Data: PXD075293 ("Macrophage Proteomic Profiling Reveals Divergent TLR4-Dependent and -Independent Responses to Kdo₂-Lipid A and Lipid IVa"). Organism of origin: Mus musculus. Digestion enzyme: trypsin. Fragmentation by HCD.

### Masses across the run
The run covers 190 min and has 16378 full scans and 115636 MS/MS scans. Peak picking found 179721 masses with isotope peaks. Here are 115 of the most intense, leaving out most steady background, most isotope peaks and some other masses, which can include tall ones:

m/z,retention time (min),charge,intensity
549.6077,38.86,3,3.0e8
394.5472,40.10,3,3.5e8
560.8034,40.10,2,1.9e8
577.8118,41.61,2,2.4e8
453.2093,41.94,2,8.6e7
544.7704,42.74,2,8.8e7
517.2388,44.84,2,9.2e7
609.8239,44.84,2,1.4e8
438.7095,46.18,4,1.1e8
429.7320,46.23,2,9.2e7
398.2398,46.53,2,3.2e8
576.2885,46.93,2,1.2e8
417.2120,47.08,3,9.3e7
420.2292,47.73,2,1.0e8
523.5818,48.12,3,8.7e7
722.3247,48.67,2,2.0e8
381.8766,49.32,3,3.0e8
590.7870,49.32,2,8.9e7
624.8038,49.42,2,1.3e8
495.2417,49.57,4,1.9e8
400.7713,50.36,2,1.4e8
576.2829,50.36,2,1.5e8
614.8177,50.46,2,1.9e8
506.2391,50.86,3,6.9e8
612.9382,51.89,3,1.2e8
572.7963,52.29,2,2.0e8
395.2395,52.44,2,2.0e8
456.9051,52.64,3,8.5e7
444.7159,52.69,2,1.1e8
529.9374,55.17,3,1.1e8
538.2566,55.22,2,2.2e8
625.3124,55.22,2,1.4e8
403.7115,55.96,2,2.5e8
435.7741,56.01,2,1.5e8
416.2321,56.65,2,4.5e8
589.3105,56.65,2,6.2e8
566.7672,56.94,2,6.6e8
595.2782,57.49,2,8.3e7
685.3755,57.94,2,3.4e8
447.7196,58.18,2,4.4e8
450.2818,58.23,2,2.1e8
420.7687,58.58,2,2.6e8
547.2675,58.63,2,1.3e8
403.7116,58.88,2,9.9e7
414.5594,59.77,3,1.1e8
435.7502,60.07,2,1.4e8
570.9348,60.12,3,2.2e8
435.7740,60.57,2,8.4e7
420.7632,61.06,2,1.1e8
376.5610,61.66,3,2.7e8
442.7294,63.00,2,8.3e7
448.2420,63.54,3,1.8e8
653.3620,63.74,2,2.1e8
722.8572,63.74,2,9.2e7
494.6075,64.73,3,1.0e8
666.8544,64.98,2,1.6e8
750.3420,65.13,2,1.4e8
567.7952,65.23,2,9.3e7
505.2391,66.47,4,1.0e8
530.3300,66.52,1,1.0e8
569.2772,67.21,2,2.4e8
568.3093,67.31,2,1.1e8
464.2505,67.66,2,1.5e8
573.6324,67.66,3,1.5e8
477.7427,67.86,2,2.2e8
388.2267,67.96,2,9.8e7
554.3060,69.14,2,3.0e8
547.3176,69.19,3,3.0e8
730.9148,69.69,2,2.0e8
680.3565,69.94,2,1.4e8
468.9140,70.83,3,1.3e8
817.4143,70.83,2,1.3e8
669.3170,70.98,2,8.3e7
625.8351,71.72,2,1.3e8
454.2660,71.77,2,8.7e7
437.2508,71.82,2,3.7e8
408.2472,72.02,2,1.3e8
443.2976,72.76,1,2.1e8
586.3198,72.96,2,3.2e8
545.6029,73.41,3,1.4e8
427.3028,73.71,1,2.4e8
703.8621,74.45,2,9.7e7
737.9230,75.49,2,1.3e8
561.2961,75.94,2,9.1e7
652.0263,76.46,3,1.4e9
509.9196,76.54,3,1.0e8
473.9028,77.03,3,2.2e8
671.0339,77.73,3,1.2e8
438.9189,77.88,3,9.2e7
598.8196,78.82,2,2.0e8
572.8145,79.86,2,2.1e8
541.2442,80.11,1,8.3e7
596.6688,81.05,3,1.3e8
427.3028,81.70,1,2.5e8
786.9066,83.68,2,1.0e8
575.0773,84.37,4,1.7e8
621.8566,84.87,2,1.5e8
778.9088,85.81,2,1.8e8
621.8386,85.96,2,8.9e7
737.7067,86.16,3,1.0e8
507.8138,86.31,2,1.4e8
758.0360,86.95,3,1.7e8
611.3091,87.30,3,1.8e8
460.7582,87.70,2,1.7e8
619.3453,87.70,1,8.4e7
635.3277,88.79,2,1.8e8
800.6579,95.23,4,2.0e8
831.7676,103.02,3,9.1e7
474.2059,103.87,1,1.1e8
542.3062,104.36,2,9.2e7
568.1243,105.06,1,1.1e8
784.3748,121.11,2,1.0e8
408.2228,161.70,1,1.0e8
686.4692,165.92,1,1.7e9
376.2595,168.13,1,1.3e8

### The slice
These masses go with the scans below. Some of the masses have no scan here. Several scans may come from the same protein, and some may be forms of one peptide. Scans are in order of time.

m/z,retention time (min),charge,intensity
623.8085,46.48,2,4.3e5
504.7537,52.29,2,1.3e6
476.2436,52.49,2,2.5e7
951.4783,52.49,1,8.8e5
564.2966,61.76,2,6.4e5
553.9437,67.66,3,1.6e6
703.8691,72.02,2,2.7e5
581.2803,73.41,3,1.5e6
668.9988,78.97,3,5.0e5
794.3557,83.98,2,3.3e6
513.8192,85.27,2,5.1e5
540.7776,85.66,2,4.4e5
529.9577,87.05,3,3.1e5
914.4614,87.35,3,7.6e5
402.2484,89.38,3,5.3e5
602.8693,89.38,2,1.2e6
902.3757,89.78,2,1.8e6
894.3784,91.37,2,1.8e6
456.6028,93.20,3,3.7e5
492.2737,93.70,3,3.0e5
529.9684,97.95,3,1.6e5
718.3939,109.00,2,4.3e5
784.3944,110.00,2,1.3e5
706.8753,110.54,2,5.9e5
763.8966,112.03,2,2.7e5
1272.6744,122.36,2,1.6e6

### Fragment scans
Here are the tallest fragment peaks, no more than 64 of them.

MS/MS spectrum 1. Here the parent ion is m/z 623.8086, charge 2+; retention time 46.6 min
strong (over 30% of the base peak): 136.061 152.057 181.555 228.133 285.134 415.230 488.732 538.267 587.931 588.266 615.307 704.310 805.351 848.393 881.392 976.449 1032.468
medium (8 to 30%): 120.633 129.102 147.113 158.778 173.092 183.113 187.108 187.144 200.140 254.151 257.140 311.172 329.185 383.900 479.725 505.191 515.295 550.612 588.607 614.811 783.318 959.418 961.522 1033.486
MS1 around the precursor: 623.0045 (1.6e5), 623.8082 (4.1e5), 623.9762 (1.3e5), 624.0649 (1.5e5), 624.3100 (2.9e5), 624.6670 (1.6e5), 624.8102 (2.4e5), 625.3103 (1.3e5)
Peptide call: LTNITC[+57.0215]EPGNK (99%)
From: AI607873 protein (Ifi207, B2RWU7)
Identified fragments: 129.10 -> y1-H2O, 147.11 -> y1, 187.14 -> a2, 311.17 -> b3-H2O, 329.19 -> b3, 415.23 -> y4, 614.81 -> parent-H2O(2+), 615.31 -> parent-NH3(2+), 704.31 -> y6, 805.35 -> y7, 1032.47 -> y9

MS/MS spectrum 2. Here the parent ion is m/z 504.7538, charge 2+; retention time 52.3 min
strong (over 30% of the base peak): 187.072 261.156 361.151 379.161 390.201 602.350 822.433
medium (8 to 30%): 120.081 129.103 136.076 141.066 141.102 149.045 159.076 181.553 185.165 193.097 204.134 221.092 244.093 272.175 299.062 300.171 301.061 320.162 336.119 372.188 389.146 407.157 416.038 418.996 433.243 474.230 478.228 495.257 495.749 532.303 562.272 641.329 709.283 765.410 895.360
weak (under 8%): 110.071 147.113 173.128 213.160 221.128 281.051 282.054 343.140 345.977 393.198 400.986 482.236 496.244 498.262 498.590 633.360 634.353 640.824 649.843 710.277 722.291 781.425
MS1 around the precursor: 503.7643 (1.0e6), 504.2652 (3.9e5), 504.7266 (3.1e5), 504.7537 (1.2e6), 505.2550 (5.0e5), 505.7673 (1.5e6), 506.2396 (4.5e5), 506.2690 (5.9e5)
Peptide call: ADGYVLE[+57.0215]GK (70%)
From: Small ribosomal subunit protein eS8 (Rps8, P62242), if the peptide is right
Identified fragments: 129.10 -> y1-H2O, 136.08 -> immonium Y, 147.11 -> y1, 159.08 -> a2, 187.07 -> b2, 204.13 -> y2, 244.09 -> b3, 320.16 -> internal-GYV, 336.12 -> internal-DGY, 372.19 -> y3-H2O, 379.16 -> a4, 389.15 -> b4-H2O, 390.20 -> y3, 407.16 -> b4, 433.24 -> internal-GYVL, 495.75 -> parent-H2O(2+), 496.24 -> parent-NH3(2+), 602.35 -> y5, 765.41 -> y6, 822.43 -> y7

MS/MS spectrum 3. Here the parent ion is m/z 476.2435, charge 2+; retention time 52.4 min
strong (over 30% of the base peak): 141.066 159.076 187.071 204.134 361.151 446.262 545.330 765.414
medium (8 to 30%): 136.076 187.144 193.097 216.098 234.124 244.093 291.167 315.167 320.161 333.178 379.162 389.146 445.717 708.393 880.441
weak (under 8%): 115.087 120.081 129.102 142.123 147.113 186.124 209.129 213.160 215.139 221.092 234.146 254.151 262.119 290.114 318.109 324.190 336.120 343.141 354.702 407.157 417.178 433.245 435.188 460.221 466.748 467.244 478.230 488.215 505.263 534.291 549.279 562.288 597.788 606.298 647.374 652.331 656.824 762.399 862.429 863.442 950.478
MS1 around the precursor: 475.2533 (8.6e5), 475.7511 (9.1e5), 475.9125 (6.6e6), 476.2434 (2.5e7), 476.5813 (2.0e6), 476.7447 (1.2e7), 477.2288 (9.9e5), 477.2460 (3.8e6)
Peptide call: ADGYVLEGK (99%)
From: Small ribosomal subunit protein eS8 (Rps8, P62242)
Identified fragments: 129.10 -> y1-H2O, 136.08 -> immonium Y, 147.11 -> y1, 159.08 -> a2, 186.12 -> y2-H2O, 187.07 -> b2, 193.10 -> internal-GY-CO, 204.13 -> y2, 213.16 -> internal-VL, 216.10 -> a3, 221.09 -> internal-GY, 244.09 -> b3, 315.17 -> y3-H2O, 320.16 -> internal-GYV, 333.18 -> y3, 336.12 -> internal-DGY, 354.70 -> y6(2+), 379.16 -> a4, 389.15 -> b4-H2O, 407.16 -> b4, 433.25 -> internal-GYVL, 435.19 -> internal-DGYV, 446.26 -> y4, 488.22 -> b5-H2O, 505.26 -> internal-YVLE, 545.33 -> y5, 708.39 -> y6, 765.41 -> y7, 862.43 -> y8-H2O, 880.44 -> y8

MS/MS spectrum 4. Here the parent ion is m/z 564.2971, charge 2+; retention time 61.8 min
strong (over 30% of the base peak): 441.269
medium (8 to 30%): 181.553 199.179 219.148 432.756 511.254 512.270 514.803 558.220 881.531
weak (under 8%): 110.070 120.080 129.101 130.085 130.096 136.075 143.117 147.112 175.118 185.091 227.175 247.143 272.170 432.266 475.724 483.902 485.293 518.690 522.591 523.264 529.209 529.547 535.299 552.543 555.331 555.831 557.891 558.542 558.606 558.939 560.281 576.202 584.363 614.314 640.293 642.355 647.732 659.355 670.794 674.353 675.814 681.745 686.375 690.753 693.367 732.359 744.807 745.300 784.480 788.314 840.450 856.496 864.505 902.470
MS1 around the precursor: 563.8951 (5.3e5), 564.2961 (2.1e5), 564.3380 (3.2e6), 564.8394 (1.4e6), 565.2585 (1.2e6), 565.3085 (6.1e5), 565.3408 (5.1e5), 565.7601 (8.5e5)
Peptide call: none found

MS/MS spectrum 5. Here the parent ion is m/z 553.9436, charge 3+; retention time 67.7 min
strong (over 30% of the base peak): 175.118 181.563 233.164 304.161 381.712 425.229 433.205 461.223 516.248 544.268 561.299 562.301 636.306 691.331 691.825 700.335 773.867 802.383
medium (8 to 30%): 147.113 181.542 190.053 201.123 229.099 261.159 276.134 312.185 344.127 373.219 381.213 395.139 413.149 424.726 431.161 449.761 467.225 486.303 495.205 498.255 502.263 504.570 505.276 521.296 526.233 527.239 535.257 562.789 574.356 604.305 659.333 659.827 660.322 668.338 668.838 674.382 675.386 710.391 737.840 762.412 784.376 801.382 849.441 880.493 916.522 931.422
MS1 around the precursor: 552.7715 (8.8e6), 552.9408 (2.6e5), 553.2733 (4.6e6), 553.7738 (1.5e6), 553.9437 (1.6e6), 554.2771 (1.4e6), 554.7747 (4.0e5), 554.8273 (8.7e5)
Peptide call: IFQM[+15.9949]DEGLSHITPR (99%)
From: Ubiquitin carboxyl-terminal hydrolase 4 (Usp4, P35123)
Identified fragments: 175.12 -> y1, 233.16 -> a2, 261.16 -> b2, 312.19 -> y5(2+), 373.22 -> y3, 467.23 -> y12(3+), 486.30 -> y4, 505.28 -> y9(2+), 516.25 -> y13(3+), 562.79 -> y10(2+), 604.31 -> y11-CH4SO(2+), 636.31 -> y11(2+), 668.34 -> y12-CH4SO(2+), 668.84 -> y12-CH4SO(2+) M+1, 691.33 -> y12-H2O(2+), 691.83 -> y12-NH3(2+), 700.34 -> y12(2+), 710.39 -> y6, 773.87 -> y13(2+), 880.49 -> y8

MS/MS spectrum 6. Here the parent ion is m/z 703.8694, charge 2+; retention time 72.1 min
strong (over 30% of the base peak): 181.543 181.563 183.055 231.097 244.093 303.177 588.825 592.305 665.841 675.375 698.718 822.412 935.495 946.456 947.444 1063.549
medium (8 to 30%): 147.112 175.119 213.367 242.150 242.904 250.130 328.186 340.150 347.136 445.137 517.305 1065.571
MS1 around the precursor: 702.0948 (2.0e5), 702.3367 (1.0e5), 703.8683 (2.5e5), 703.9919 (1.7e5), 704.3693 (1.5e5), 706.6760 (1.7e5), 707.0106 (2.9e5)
Peptide call: TELGALM[+15.9949]GTTLQR (99%)
From: Ubiquitin carboxyl-terminal hydrolase 4 (Usp4, P35123)
Identified fragments: 175.12 -> y1, 231.10 -> b2, 242.15 -> internal-LQ, 303.18 -> y2, 517.31 -> y4, 588.83 -> y11(2+), 675.38 -> y6, 822.41 -> y7, 935.50 -> y8, 1063.55 -> y10

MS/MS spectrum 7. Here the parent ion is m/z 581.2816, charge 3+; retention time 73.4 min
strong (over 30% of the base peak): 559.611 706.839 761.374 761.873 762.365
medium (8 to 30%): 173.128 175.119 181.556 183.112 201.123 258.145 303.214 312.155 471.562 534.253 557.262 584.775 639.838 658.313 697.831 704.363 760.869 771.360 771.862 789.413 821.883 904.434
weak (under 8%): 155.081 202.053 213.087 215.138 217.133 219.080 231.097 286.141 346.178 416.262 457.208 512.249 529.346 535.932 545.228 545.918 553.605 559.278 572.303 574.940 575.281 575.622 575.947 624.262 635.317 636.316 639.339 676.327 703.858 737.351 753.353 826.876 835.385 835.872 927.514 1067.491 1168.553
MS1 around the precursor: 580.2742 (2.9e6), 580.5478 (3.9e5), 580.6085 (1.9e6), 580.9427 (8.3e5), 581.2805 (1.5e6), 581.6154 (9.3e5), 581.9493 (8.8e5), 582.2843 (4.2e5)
Peptide call: VTEPFTYDLEEDKR (99%)
From: AI607873 protein (Ifi207, B2RWU7)
Identified fragments: 173.13 -> a2, 175.12 -> y1, 183.11 -> b2-H2O, 201.12 -> b2, 213.09 -> internal-TE-H2O, 231.10 -> internal-TE, 303.21 -> y2, 312.16 -> b3-H2O, 346.18 -> internal-PFT, 471.56 -> y11(3+), 534.25 -> y8(2+), 575.28 -> parent-H2O(3+), 584.78 -> y9(2+), 624.26 -> internal-PFTYD, 658.31 -> y10(2+), 676.33 -> y5, 697.83 -> y11-H2O(2+), 706.84 -> y11(2+), 737.35 -> internal-PFTYDL, 771.36 -> y12(2+), 771.86 -> y12(2+) M+1, 789.41 -> y6, 821.88 -> y13(2+), 904.43 -> y7, 1067.49 -> y8, 1168.55 -> y9

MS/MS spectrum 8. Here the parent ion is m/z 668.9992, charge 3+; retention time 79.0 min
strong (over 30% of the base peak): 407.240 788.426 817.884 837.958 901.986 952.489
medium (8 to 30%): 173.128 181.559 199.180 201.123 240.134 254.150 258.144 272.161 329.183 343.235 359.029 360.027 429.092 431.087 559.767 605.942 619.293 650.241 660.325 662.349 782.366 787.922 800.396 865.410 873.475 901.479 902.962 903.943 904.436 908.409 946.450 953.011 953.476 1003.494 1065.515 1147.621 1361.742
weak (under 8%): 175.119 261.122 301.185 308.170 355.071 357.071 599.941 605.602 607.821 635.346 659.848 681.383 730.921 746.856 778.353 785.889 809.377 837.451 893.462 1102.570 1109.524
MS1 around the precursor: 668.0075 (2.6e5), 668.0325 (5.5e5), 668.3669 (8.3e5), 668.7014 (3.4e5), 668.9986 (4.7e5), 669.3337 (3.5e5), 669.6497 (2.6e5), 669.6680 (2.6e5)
Peptide call: LSGIAAENM[+15.9949]VVTDVYNHR (99%)
From: Ubiquitin carboxyl-terminal hydrolase 4 (Usp4, P35123)
Identified fragments: 173.13 -> a2, 175.12 -> y1, 201.12 -> b2, 240.13 -> b3-H2O, 258.14 -> b3, 329.18 -> internal-SGIA, 746.86 -> y12(2+), 782.37 -> y13(2+), 785.89 -> y14-CH4SO(2+), 809.38 -> y14-NH3(2+), 817.88 -> y14(2+), 865.41 -> y15-H2O(2+), 904.44 -> y7, 946.45 -> y17(2+), 1003.49 -> y8, 1102.57 -> y9

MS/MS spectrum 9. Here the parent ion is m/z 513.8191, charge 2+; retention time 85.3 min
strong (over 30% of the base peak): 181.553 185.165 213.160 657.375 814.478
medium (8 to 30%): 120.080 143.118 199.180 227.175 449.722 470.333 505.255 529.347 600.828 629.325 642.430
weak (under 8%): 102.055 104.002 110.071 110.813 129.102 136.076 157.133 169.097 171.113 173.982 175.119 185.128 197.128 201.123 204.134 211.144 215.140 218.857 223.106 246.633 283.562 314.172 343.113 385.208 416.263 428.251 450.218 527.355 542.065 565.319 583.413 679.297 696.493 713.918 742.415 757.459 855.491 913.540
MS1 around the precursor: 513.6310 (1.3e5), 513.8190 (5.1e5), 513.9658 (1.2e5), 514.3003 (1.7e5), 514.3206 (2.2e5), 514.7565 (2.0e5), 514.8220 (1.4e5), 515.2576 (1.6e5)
Peptide call: LVGDIIQIR (99%)
From: Dedicator of cytokinesis protein 2 (Dock2, Q8C3J5)
Identified fragments: 175.12 -> y1, 185.17 -> a2, 199.18 -> internal-II-CO, 213.16 -> b2, 227.18 -> internal-II, 385.21 -> b4, 416.26 -> y3, 529.35 -> y4, 642.43 -> y5, 757.46 -> y6, 814.48 -> y7, 913.54 -> y8

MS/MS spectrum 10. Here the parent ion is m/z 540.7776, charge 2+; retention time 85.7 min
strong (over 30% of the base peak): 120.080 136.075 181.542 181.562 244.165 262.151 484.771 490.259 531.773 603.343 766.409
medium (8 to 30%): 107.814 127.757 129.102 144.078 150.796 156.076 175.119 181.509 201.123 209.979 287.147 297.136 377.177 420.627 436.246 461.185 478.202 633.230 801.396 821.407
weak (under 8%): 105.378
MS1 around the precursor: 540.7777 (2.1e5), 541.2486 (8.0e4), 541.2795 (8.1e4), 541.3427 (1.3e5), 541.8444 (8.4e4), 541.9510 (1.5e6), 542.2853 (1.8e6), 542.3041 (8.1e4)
Peptide call: QWYLIDSR (99%)
From: Ubiquitin carboxyl-terminal hydrolase 4 (Usp4, P35123)
Identified fragments: 136.08 -> immonium Y, 175.12 -> y1, 262.15 -> y2, 287.15 -> a2, 297.14 -> b2-H2O, 377.18 -> y3, 461.19 -> b3-NH3, 478.20 -> b3, 490.26 -> y4, 531.77 -> parent-H2O(2+), 603.34 -> y5, 766.41 -> y6, 801.40 -> b6-H2O

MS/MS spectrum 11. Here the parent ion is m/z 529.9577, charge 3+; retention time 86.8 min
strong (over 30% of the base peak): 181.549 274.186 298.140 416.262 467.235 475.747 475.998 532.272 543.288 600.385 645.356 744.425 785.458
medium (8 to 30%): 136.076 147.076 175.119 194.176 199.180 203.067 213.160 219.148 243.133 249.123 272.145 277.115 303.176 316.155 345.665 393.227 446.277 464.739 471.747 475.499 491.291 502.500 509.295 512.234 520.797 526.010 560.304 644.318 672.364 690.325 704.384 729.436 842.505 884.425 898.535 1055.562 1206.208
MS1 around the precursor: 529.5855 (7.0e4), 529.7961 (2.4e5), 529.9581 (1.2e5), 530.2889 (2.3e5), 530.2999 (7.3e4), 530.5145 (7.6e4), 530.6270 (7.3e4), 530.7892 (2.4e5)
Peptide call: KLGFPEIIM[+15.9949]PGDVR (99%)
From: Dedicator of cytokinesis protein 2 (Dock2, Q8C3J5)
Identified fragments: 175.12 -> y1, 272.15 -> y5(2+), 274.19 -> y2, 345.67 -> y6(2+), 393.23 -> b7(2+), 446.28 -> b4, 543.29 -> y5, 672.36 -> b6, 690.33 -> y6, 785.46 -> b7, 898.54 -> b8

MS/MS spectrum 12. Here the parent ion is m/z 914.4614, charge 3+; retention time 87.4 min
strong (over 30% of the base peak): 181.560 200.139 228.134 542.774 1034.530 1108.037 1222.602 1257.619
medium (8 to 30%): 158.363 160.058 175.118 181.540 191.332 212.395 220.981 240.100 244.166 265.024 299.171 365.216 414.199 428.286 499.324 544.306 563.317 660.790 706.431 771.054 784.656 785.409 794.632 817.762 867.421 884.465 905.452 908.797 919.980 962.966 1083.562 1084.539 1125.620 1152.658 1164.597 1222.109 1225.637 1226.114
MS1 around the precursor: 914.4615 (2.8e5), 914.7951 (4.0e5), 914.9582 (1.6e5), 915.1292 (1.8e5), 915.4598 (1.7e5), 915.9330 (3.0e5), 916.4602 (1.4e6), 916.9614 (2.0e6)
Peptide call: NIADLM[+15.9949]TQAGVEELDPENKIPTAQK (90%)
From: Heat shock factor-binding protein 1 (Hsbp1, Q9CQZ1)
Identified fragments: 200.14 -> a2, 228.13 -> b2, 299.17 -> b3, 414.20 -> b4, 544.31 -> y5, 563.32 -> y10(2+), 884.47 -> y16(2+), 908.80 -> parent-NH3(3+), 919.98 -> y17(2+), 1034.53 -> y19(2+), 1108.04 -> y20(2+), 1125.62 -> y10, 1164.60 -> y21(2+), 1222.11 -> y22(2+), 1222.60 -> y22(2+) M+1, 1257.62 -> y23(2+)

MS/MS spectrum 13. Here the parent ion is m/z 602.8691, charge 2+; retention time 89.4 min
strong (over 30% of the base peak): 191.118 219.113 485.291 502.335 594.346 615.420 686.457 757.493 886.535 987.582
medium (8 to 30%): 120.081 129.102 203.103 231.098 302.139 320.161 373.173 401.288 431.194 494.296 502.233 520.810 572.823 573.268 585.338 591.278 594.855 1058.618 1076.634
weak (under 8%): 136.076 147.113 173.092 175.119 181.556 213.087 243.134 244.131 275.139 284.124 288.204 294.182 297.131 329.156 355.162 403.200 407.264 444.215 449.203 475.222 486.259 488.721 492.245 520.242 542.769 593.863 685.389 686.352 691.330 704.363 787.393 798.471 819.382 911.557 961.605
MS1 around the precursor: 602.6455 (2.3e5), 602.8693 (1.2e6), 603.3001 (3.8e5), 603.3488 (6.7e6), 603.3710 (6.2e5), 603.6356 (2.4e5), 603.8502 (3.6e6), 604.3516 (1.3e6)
Peptide call: KDTNLLILFK (65%)
From: Lupus La protein homolog (Ssb, P32067), if the peptide is right
Identified fragments: 120.08 -> immonium F, 129.10 -> y1-H2O, 147.11 -> y1, 244.13 -> b2, 294.18 -> y2, 407.26 -> y3, 502.34 -> y4-H2O, 520.81 -> b9-H2O(2+), 593.86 -> parent-H2O(2+), 685.39 -> b6, 798.47 -> b7, 911.56 -> b8, 961.61 -> y8, 1058.62 -> b9, 1076.63 -> y9

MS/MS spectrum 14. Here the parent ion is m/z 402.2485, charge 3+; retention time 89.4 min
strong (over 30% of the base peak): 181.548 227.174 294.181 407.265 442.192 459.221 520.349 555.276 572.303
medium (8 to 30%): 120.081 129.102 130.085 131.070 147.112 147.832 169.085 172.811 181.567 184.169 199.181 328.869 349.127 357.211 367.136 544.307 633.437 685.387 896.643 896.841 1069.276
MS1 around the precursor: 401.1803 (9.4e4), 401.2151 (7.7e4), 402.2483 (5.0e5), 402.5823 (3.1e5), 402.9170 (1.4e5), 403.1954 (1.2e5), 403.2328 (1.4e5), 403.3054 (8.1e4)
Peptide call: KDTNLLILFK (99%)
From: Lupus La protein homolog (Ssb, P32067)
Identified fragments: 120.08 -> immonium F, 129.10 -> y1-H2O, 130.09 -> y1-NH3, 147.11 -> y1, 199.18 -> internal-LL-CO, 227.17 -> internal-LL, 294.18 -> y2, 407.27 -> y3, 442.19 -> b4-NH3, 459.22 -> b4, 520.35 -> y4, 544.31 -> a5, 555.28 -> b5-NH3, 572.30 -> b5, 633.44 -> y5, 685.39 -> b6

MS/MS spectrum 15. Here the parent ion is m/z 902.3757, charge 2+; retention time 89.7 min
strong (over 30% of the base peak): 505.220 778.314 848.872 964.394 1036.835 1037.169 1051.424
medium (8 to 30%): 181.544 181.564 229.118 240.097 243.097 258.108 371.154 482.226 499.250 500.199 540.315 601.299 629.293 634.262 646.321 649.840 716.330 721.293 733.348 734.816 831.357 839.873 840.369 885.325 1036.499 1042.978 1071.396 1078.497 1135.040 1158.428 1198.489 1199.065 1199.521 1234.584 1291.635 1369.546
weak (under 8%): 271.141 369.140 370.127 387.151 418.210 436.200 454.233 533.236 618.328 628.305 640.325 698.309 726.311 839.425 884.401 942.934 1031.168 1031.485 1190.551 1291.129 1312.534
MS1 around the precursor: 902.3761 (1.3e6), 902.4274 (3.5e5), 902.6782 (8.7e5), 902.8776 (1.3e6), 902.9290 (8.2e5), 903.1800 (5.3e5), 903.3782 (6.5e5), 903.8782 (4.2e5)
Peptide call: none found

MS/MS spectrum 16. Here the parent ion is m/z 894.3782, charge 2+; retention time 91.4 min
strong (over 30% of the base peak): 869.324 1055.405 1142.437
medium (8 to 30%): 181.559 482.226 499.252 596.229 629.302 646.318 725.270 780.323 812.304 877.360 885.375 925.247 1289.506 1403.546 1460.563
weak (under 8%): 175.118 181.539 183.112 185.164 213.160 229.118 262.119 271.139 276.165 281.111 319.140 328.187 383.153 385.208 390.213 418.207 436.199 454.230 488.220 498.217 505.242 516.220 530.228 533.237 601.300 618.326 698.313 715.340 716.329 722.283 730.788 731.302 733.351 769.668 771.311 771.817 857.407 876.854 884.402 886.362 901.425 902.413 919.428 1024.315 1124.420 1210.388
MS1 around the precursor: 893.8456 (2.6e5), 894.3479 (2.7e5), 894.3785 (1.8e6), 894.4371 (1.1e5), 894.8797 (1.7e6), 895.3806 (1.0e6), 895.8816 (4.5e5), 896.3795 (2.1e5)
Peptide call: LDVGNFSWGSEC[+57.0215]C[+57.0215]TR (99%)
From: Small ribosomal subunit protein eS8 (Rps8, P62242)
Identified fragments: 175.12 -> y1, 229.12 -> b2, 262.12 -> internal-NF, 271.14 -> internal-VGN, 276.17 -> y2, 319.14 -> internal-GNF, 328.19 -> b3, 385.21 -> b4, 418.21 -> internal-VGNF, 436.20 -> y3, 482.23 -> b5-NH3, 499.25 -> b5, 596.23 -> y4, 618.33 -> a6, 646.32 -> b6, 715.34 -> b7-H2O, 716.33 -> b7-NH3, 725.27 -> y5, 730.79 -> y12(2+), 733.35 -> b7, 771.31 -> y13-H2O(2+), 771.82 -> y13-NH3(2+), 780.32 -> y13(2+), 812.30 -> y6, 869.32 -> y7, 885.38 -> parent-H2O(2+), 901.43 -> b8-H2O, 902.41 -> b8-NH3, 919.43 -> b8, 1055.41 -> y8, 1124.42 -> y9-H2O, 1142.44 -> y9, 1289.51 -> y10, 1403.55 -> y11, 1460.56 -> y12

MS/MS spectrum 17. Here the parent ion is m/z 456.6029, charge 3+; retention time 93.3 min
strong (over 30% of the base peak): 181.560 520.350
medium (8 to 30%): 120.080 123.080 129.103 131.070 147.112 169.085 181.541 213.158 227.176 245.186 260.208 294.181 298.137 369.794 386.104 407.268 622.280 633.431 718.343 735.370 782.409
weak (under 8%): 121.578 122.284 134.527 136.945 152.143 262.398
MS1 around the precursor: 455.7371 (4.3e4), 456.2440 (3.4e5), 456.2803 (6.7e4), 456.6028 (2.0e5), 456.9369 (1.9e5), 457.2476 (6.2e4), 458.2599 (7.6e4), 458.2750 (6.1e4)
Relative to scan 14, the neutral mass is about 163.06 Da heavier. Recurring here: scan 14's y1, y2, y3, y4 and y5. Shifted by that mass: scan 14's b4 to 622.28 (b5 here), b5 to 735.37 (b6 here).
Peptide call: YKDTNLLILFK (99%)
From: Lupus La protein homolog (Ssb, P32067)
Identified fragments: 120.08 -> immonium F, 129.10 -> y1-H2O, 147.11 -> y1, 294.18 -> y2, 407.27 -> y3, 520.35 -> y4, 622.28 -> b5, 633.43 -> y5, 718.34 -> b6-NH3, 735.37 -> b6

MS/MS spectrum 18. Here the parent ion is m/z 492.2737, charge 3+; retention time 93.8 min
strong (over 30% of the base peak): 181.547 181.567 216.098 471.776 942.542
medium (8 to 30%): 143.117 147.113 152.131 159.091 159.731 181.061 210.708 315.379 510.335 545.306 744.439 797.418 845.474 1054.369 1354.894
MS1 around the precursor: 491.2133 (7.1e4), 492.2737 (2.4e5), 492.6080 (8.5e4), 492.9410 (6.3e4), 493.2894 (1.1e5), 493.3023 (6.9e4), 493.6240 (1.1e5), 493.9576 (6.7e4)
Peptide call: SQGIFPTSFIHLK (99%)
From: Dedicator of cytokinesis protein 2 (Dock2, Q8C3J5)
Identified fragments: 147.11 -> y1, 216.10 -> b2, 471.78 -> y8(2+), 510.34 -> y4, 545.31 -> y9(2+), 744.44 -> y6, 845.47 -> y7, 942.54 -> y8

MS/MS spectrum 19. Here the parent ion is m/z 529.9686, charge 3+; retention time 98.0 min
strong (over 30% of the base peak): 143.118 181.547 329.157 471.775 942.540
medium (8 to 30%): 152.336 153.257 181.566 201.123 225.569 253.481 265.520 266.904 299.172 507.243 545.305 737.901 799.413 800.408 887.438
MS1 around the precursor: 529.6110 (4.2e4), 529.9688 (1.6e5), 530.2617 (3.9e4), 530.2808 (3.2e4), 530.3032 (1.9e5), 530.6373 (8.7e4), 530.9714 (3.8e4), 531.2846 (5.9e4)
Relative to scan 18, this peptide measures about 113.08 Da heavier. The peaks in common include that scan's y8, y8(2+) and y9(2+).
Peptide call: LSQGIFPTSFIHLK (90%)
From: Dedicator of cytokinesis protein 2 (Dock2, Q8C3J5)
Identified fragments: 201.12 -> b2, 299.17 -> internal-QGI, 471.78 -> y8(2+), 545.31 -> y9(2+), 737.90 -> y13(2+), 942.54 -> y8

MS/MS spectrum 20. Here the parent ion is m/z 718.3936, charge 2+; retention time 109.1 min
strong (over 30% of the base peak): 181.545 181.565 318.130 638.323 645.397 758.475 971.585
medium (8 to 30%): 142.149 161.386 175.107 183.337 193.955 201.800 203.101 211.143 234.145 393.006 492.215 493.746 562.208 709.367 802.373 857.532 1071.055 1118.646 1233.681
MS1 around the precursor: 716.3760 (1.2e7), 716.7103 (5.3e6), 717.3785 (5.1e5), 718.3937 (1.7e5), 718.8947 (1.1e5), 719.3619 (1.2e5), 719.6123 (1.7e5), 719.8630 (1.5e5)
Peptide call: TTDFNVIVQALSK (99%)
From: Lupus La protein homolog (Ssb, P32067)
Identified fragments: 175.11 -> a2, 203.10 -> b2, 234.15 -> y2, 318.13 -> b3, 562.21 -> b5-NH3, 645.40 -> y6, 758.48 -> y7, 857.53 -> y8, 971.59 -> y9, 1118.65 -> y10, 1233.68 -> y11

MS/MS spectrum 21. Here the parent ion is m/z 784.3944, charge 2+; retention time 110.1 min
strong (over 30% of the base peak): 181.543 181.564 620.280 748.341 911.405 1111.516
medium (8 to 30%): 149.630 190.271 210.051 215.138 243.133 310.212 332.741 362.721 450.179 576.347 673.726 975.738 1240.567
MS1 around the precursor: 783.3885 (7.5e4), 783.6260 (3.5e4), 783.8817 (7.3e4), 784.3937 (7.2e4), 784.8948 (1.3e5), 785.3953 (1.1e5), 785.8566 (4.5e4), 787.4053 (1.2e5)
Peptide call: LTLESLYQAVC[+57.0215]DR (99%)
From: Ubiquitin carboxyl-terminal hydrolase 4 (Usp4, P35123)
Identified fragments: 215.14 -> b2, 243.13 -> internal-LE, 310.21 -> b3-H2O, 450.18 -> y3, 620.28 -> y5, 748.34 -> y6, 911.41 -> y7, 1111.52 -> y9, 1240.57 -> y10

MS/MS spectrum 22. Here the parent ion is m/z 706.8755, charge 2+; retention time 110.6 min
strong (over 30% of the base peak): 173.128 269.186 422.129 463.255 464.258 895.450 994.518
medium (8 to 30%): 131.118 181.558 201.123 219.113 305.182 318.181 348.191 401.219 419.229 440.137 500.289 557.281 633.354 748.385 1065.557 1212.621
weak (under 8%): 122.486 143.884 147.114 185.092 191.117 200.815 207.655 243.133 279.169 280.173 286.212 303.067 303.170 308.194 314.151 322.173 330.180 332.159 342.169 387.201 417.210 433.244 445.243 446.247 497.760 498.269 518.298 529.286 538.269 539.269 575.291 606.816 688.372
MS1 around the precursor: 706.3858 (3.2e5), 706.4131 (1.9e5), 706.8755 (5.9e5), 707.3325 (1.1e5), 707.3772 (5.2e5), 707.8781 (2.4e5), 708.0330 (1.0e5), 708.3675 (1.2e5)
Peptide call: SIFAVFDSIQSAK (99%)
From: Lupus La protein homolog (Ssb, P32067)
Identified fragments: 147.11 -> y1, 173.13 -> a2, 191.12 -> internal-FA-CO, 201.12 -> b2, 219.11 -> internal-FA, 305.18 -> y3, 318.18 -> internal-FAV, 330.18 -> b3-H2O, 348.19 -> b3, 401.22 -> b4-H2O, 419.23 -> b4, 433.24 -> y4, 497.76 -> y9(2+), 500.29 -> b5-H2O, 518.30 -> b5, 606.82 -> y11(2+), 633.35 -> y6, 748.39 -> y7, 895.45 -> y8, 994.52 -> y9, 1065.56 -> y10, 1212.62 -> y11

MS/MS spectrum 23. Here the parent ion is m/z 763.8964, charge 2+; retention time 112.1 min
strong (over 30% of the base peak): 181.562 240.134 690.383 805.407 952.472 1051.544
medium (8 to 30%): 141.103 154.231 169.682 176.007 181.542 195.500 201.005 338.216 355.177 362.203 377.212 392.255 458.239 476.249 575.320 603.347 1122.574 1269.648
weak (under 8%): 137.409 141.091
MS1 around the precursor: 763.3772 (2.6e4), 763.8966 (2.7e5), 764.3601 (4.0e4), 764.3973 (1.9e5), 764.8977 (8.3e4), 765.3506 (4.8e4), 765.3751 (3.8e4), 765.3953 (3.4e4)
Peptide call: unknown

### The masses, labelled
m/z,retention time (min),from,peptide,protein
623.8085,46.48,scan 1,LTNITC[+57.0215]EPGNK,Ifi207
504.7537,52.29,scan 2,ADGYVLE[+57.0215]GK (uncertain),"Rps8, if the peptide is right"
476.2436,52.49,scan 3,ADGYVLEGK,Rps8
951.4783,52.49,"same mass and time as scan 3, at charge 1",ADGYVLEGK,Rps8
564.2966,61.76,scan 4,unlabelled,-
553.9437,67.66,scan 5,IFQM[+15.9949]DEGLSHITPR,Usp4
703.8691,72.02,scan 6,TELGALM[+15.9949]GTTLQR,Usp4
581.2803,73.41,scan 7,VTEPFTYDLEEDKR,Ifi207
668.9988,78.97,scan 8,LSGIAAENM[+15.9949]VVTDVYNHR,Usp4
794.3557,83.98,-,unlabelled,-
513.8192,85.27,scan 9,LVGDIIQIR,Dock2
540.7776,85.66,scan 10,QWYLIDSR,Usp4
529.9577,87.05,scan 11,KLGFPEIIM[+15.9949]PGDVR,Dock2
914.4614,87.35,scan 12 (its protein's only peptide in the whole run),NIADLM[+15.9949]TQAGVEELDPENKIPTAQK,Hsbp1 (rests on one peptide)
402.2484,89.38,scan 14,KDTNLLILFK,Ssb
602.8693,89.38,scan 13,KDTNLLILFK (uncertain),"Ssb, if the peptide is right"
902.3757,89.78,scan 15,unlabelled,-
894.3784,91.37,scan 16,LDVGNFSWGSEC[+57.0215]C[+57.0215]TR,Rps8
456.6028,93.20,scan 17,YKDTNLLILFK,Ssb
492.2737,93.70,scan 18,SQGIFPTSFIHLK,Dock2
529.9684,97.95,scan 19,LSQGIFPTSFIHLK,Dock2
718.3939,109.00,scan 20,TTDFNVIVQALSK,Ssb
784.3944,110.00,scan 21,LTLESLYQAVC[+57.0215]DR,Usp4
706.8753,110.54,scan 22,SIFAVFDSIQSAK,Ssb
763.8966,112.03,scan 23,unlabelled,-
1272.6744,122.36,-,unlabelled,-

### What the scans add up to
- Scans 1 and 7: 2 peptides of AI607873 protein (Ifi207, B2RWU7). These scans cover residues 834-847 and 971-981 of its 1013 residues.
- Scans 3 and 16: 2 peptides of Small ribosomal subunit protein eS8 (Rps8, P62242). These scans cover residues 60-74 and 185-193 of its 208 residues. Scan 2 may belong here too.
- Scans 5, 6, 8, 10 and 21: 5 peptides of Ubiquitin carboxyl-terminal hydrolase 4 (Usp4, P35123). These scans cover residues 18-30, 33-40, 525-542, 546-559 and 614-626 of its 962 residues.
- Scans 9, 11, 18 and 19: 4 peptides of Dedicator of cytokinesis protein 2 (Dock2, Q8C3J5). These scans cover residues 54-67, 386-394 and 410-423 of its 1828 residues.
- Scans 14, 17, 20 and 22: 4 peptides of Lupus La protein homolog (Ssb, P32067). These scans cover residues 62-74, 153-165 and 175-185 of its 415 residues. Scan 13 may belong here too.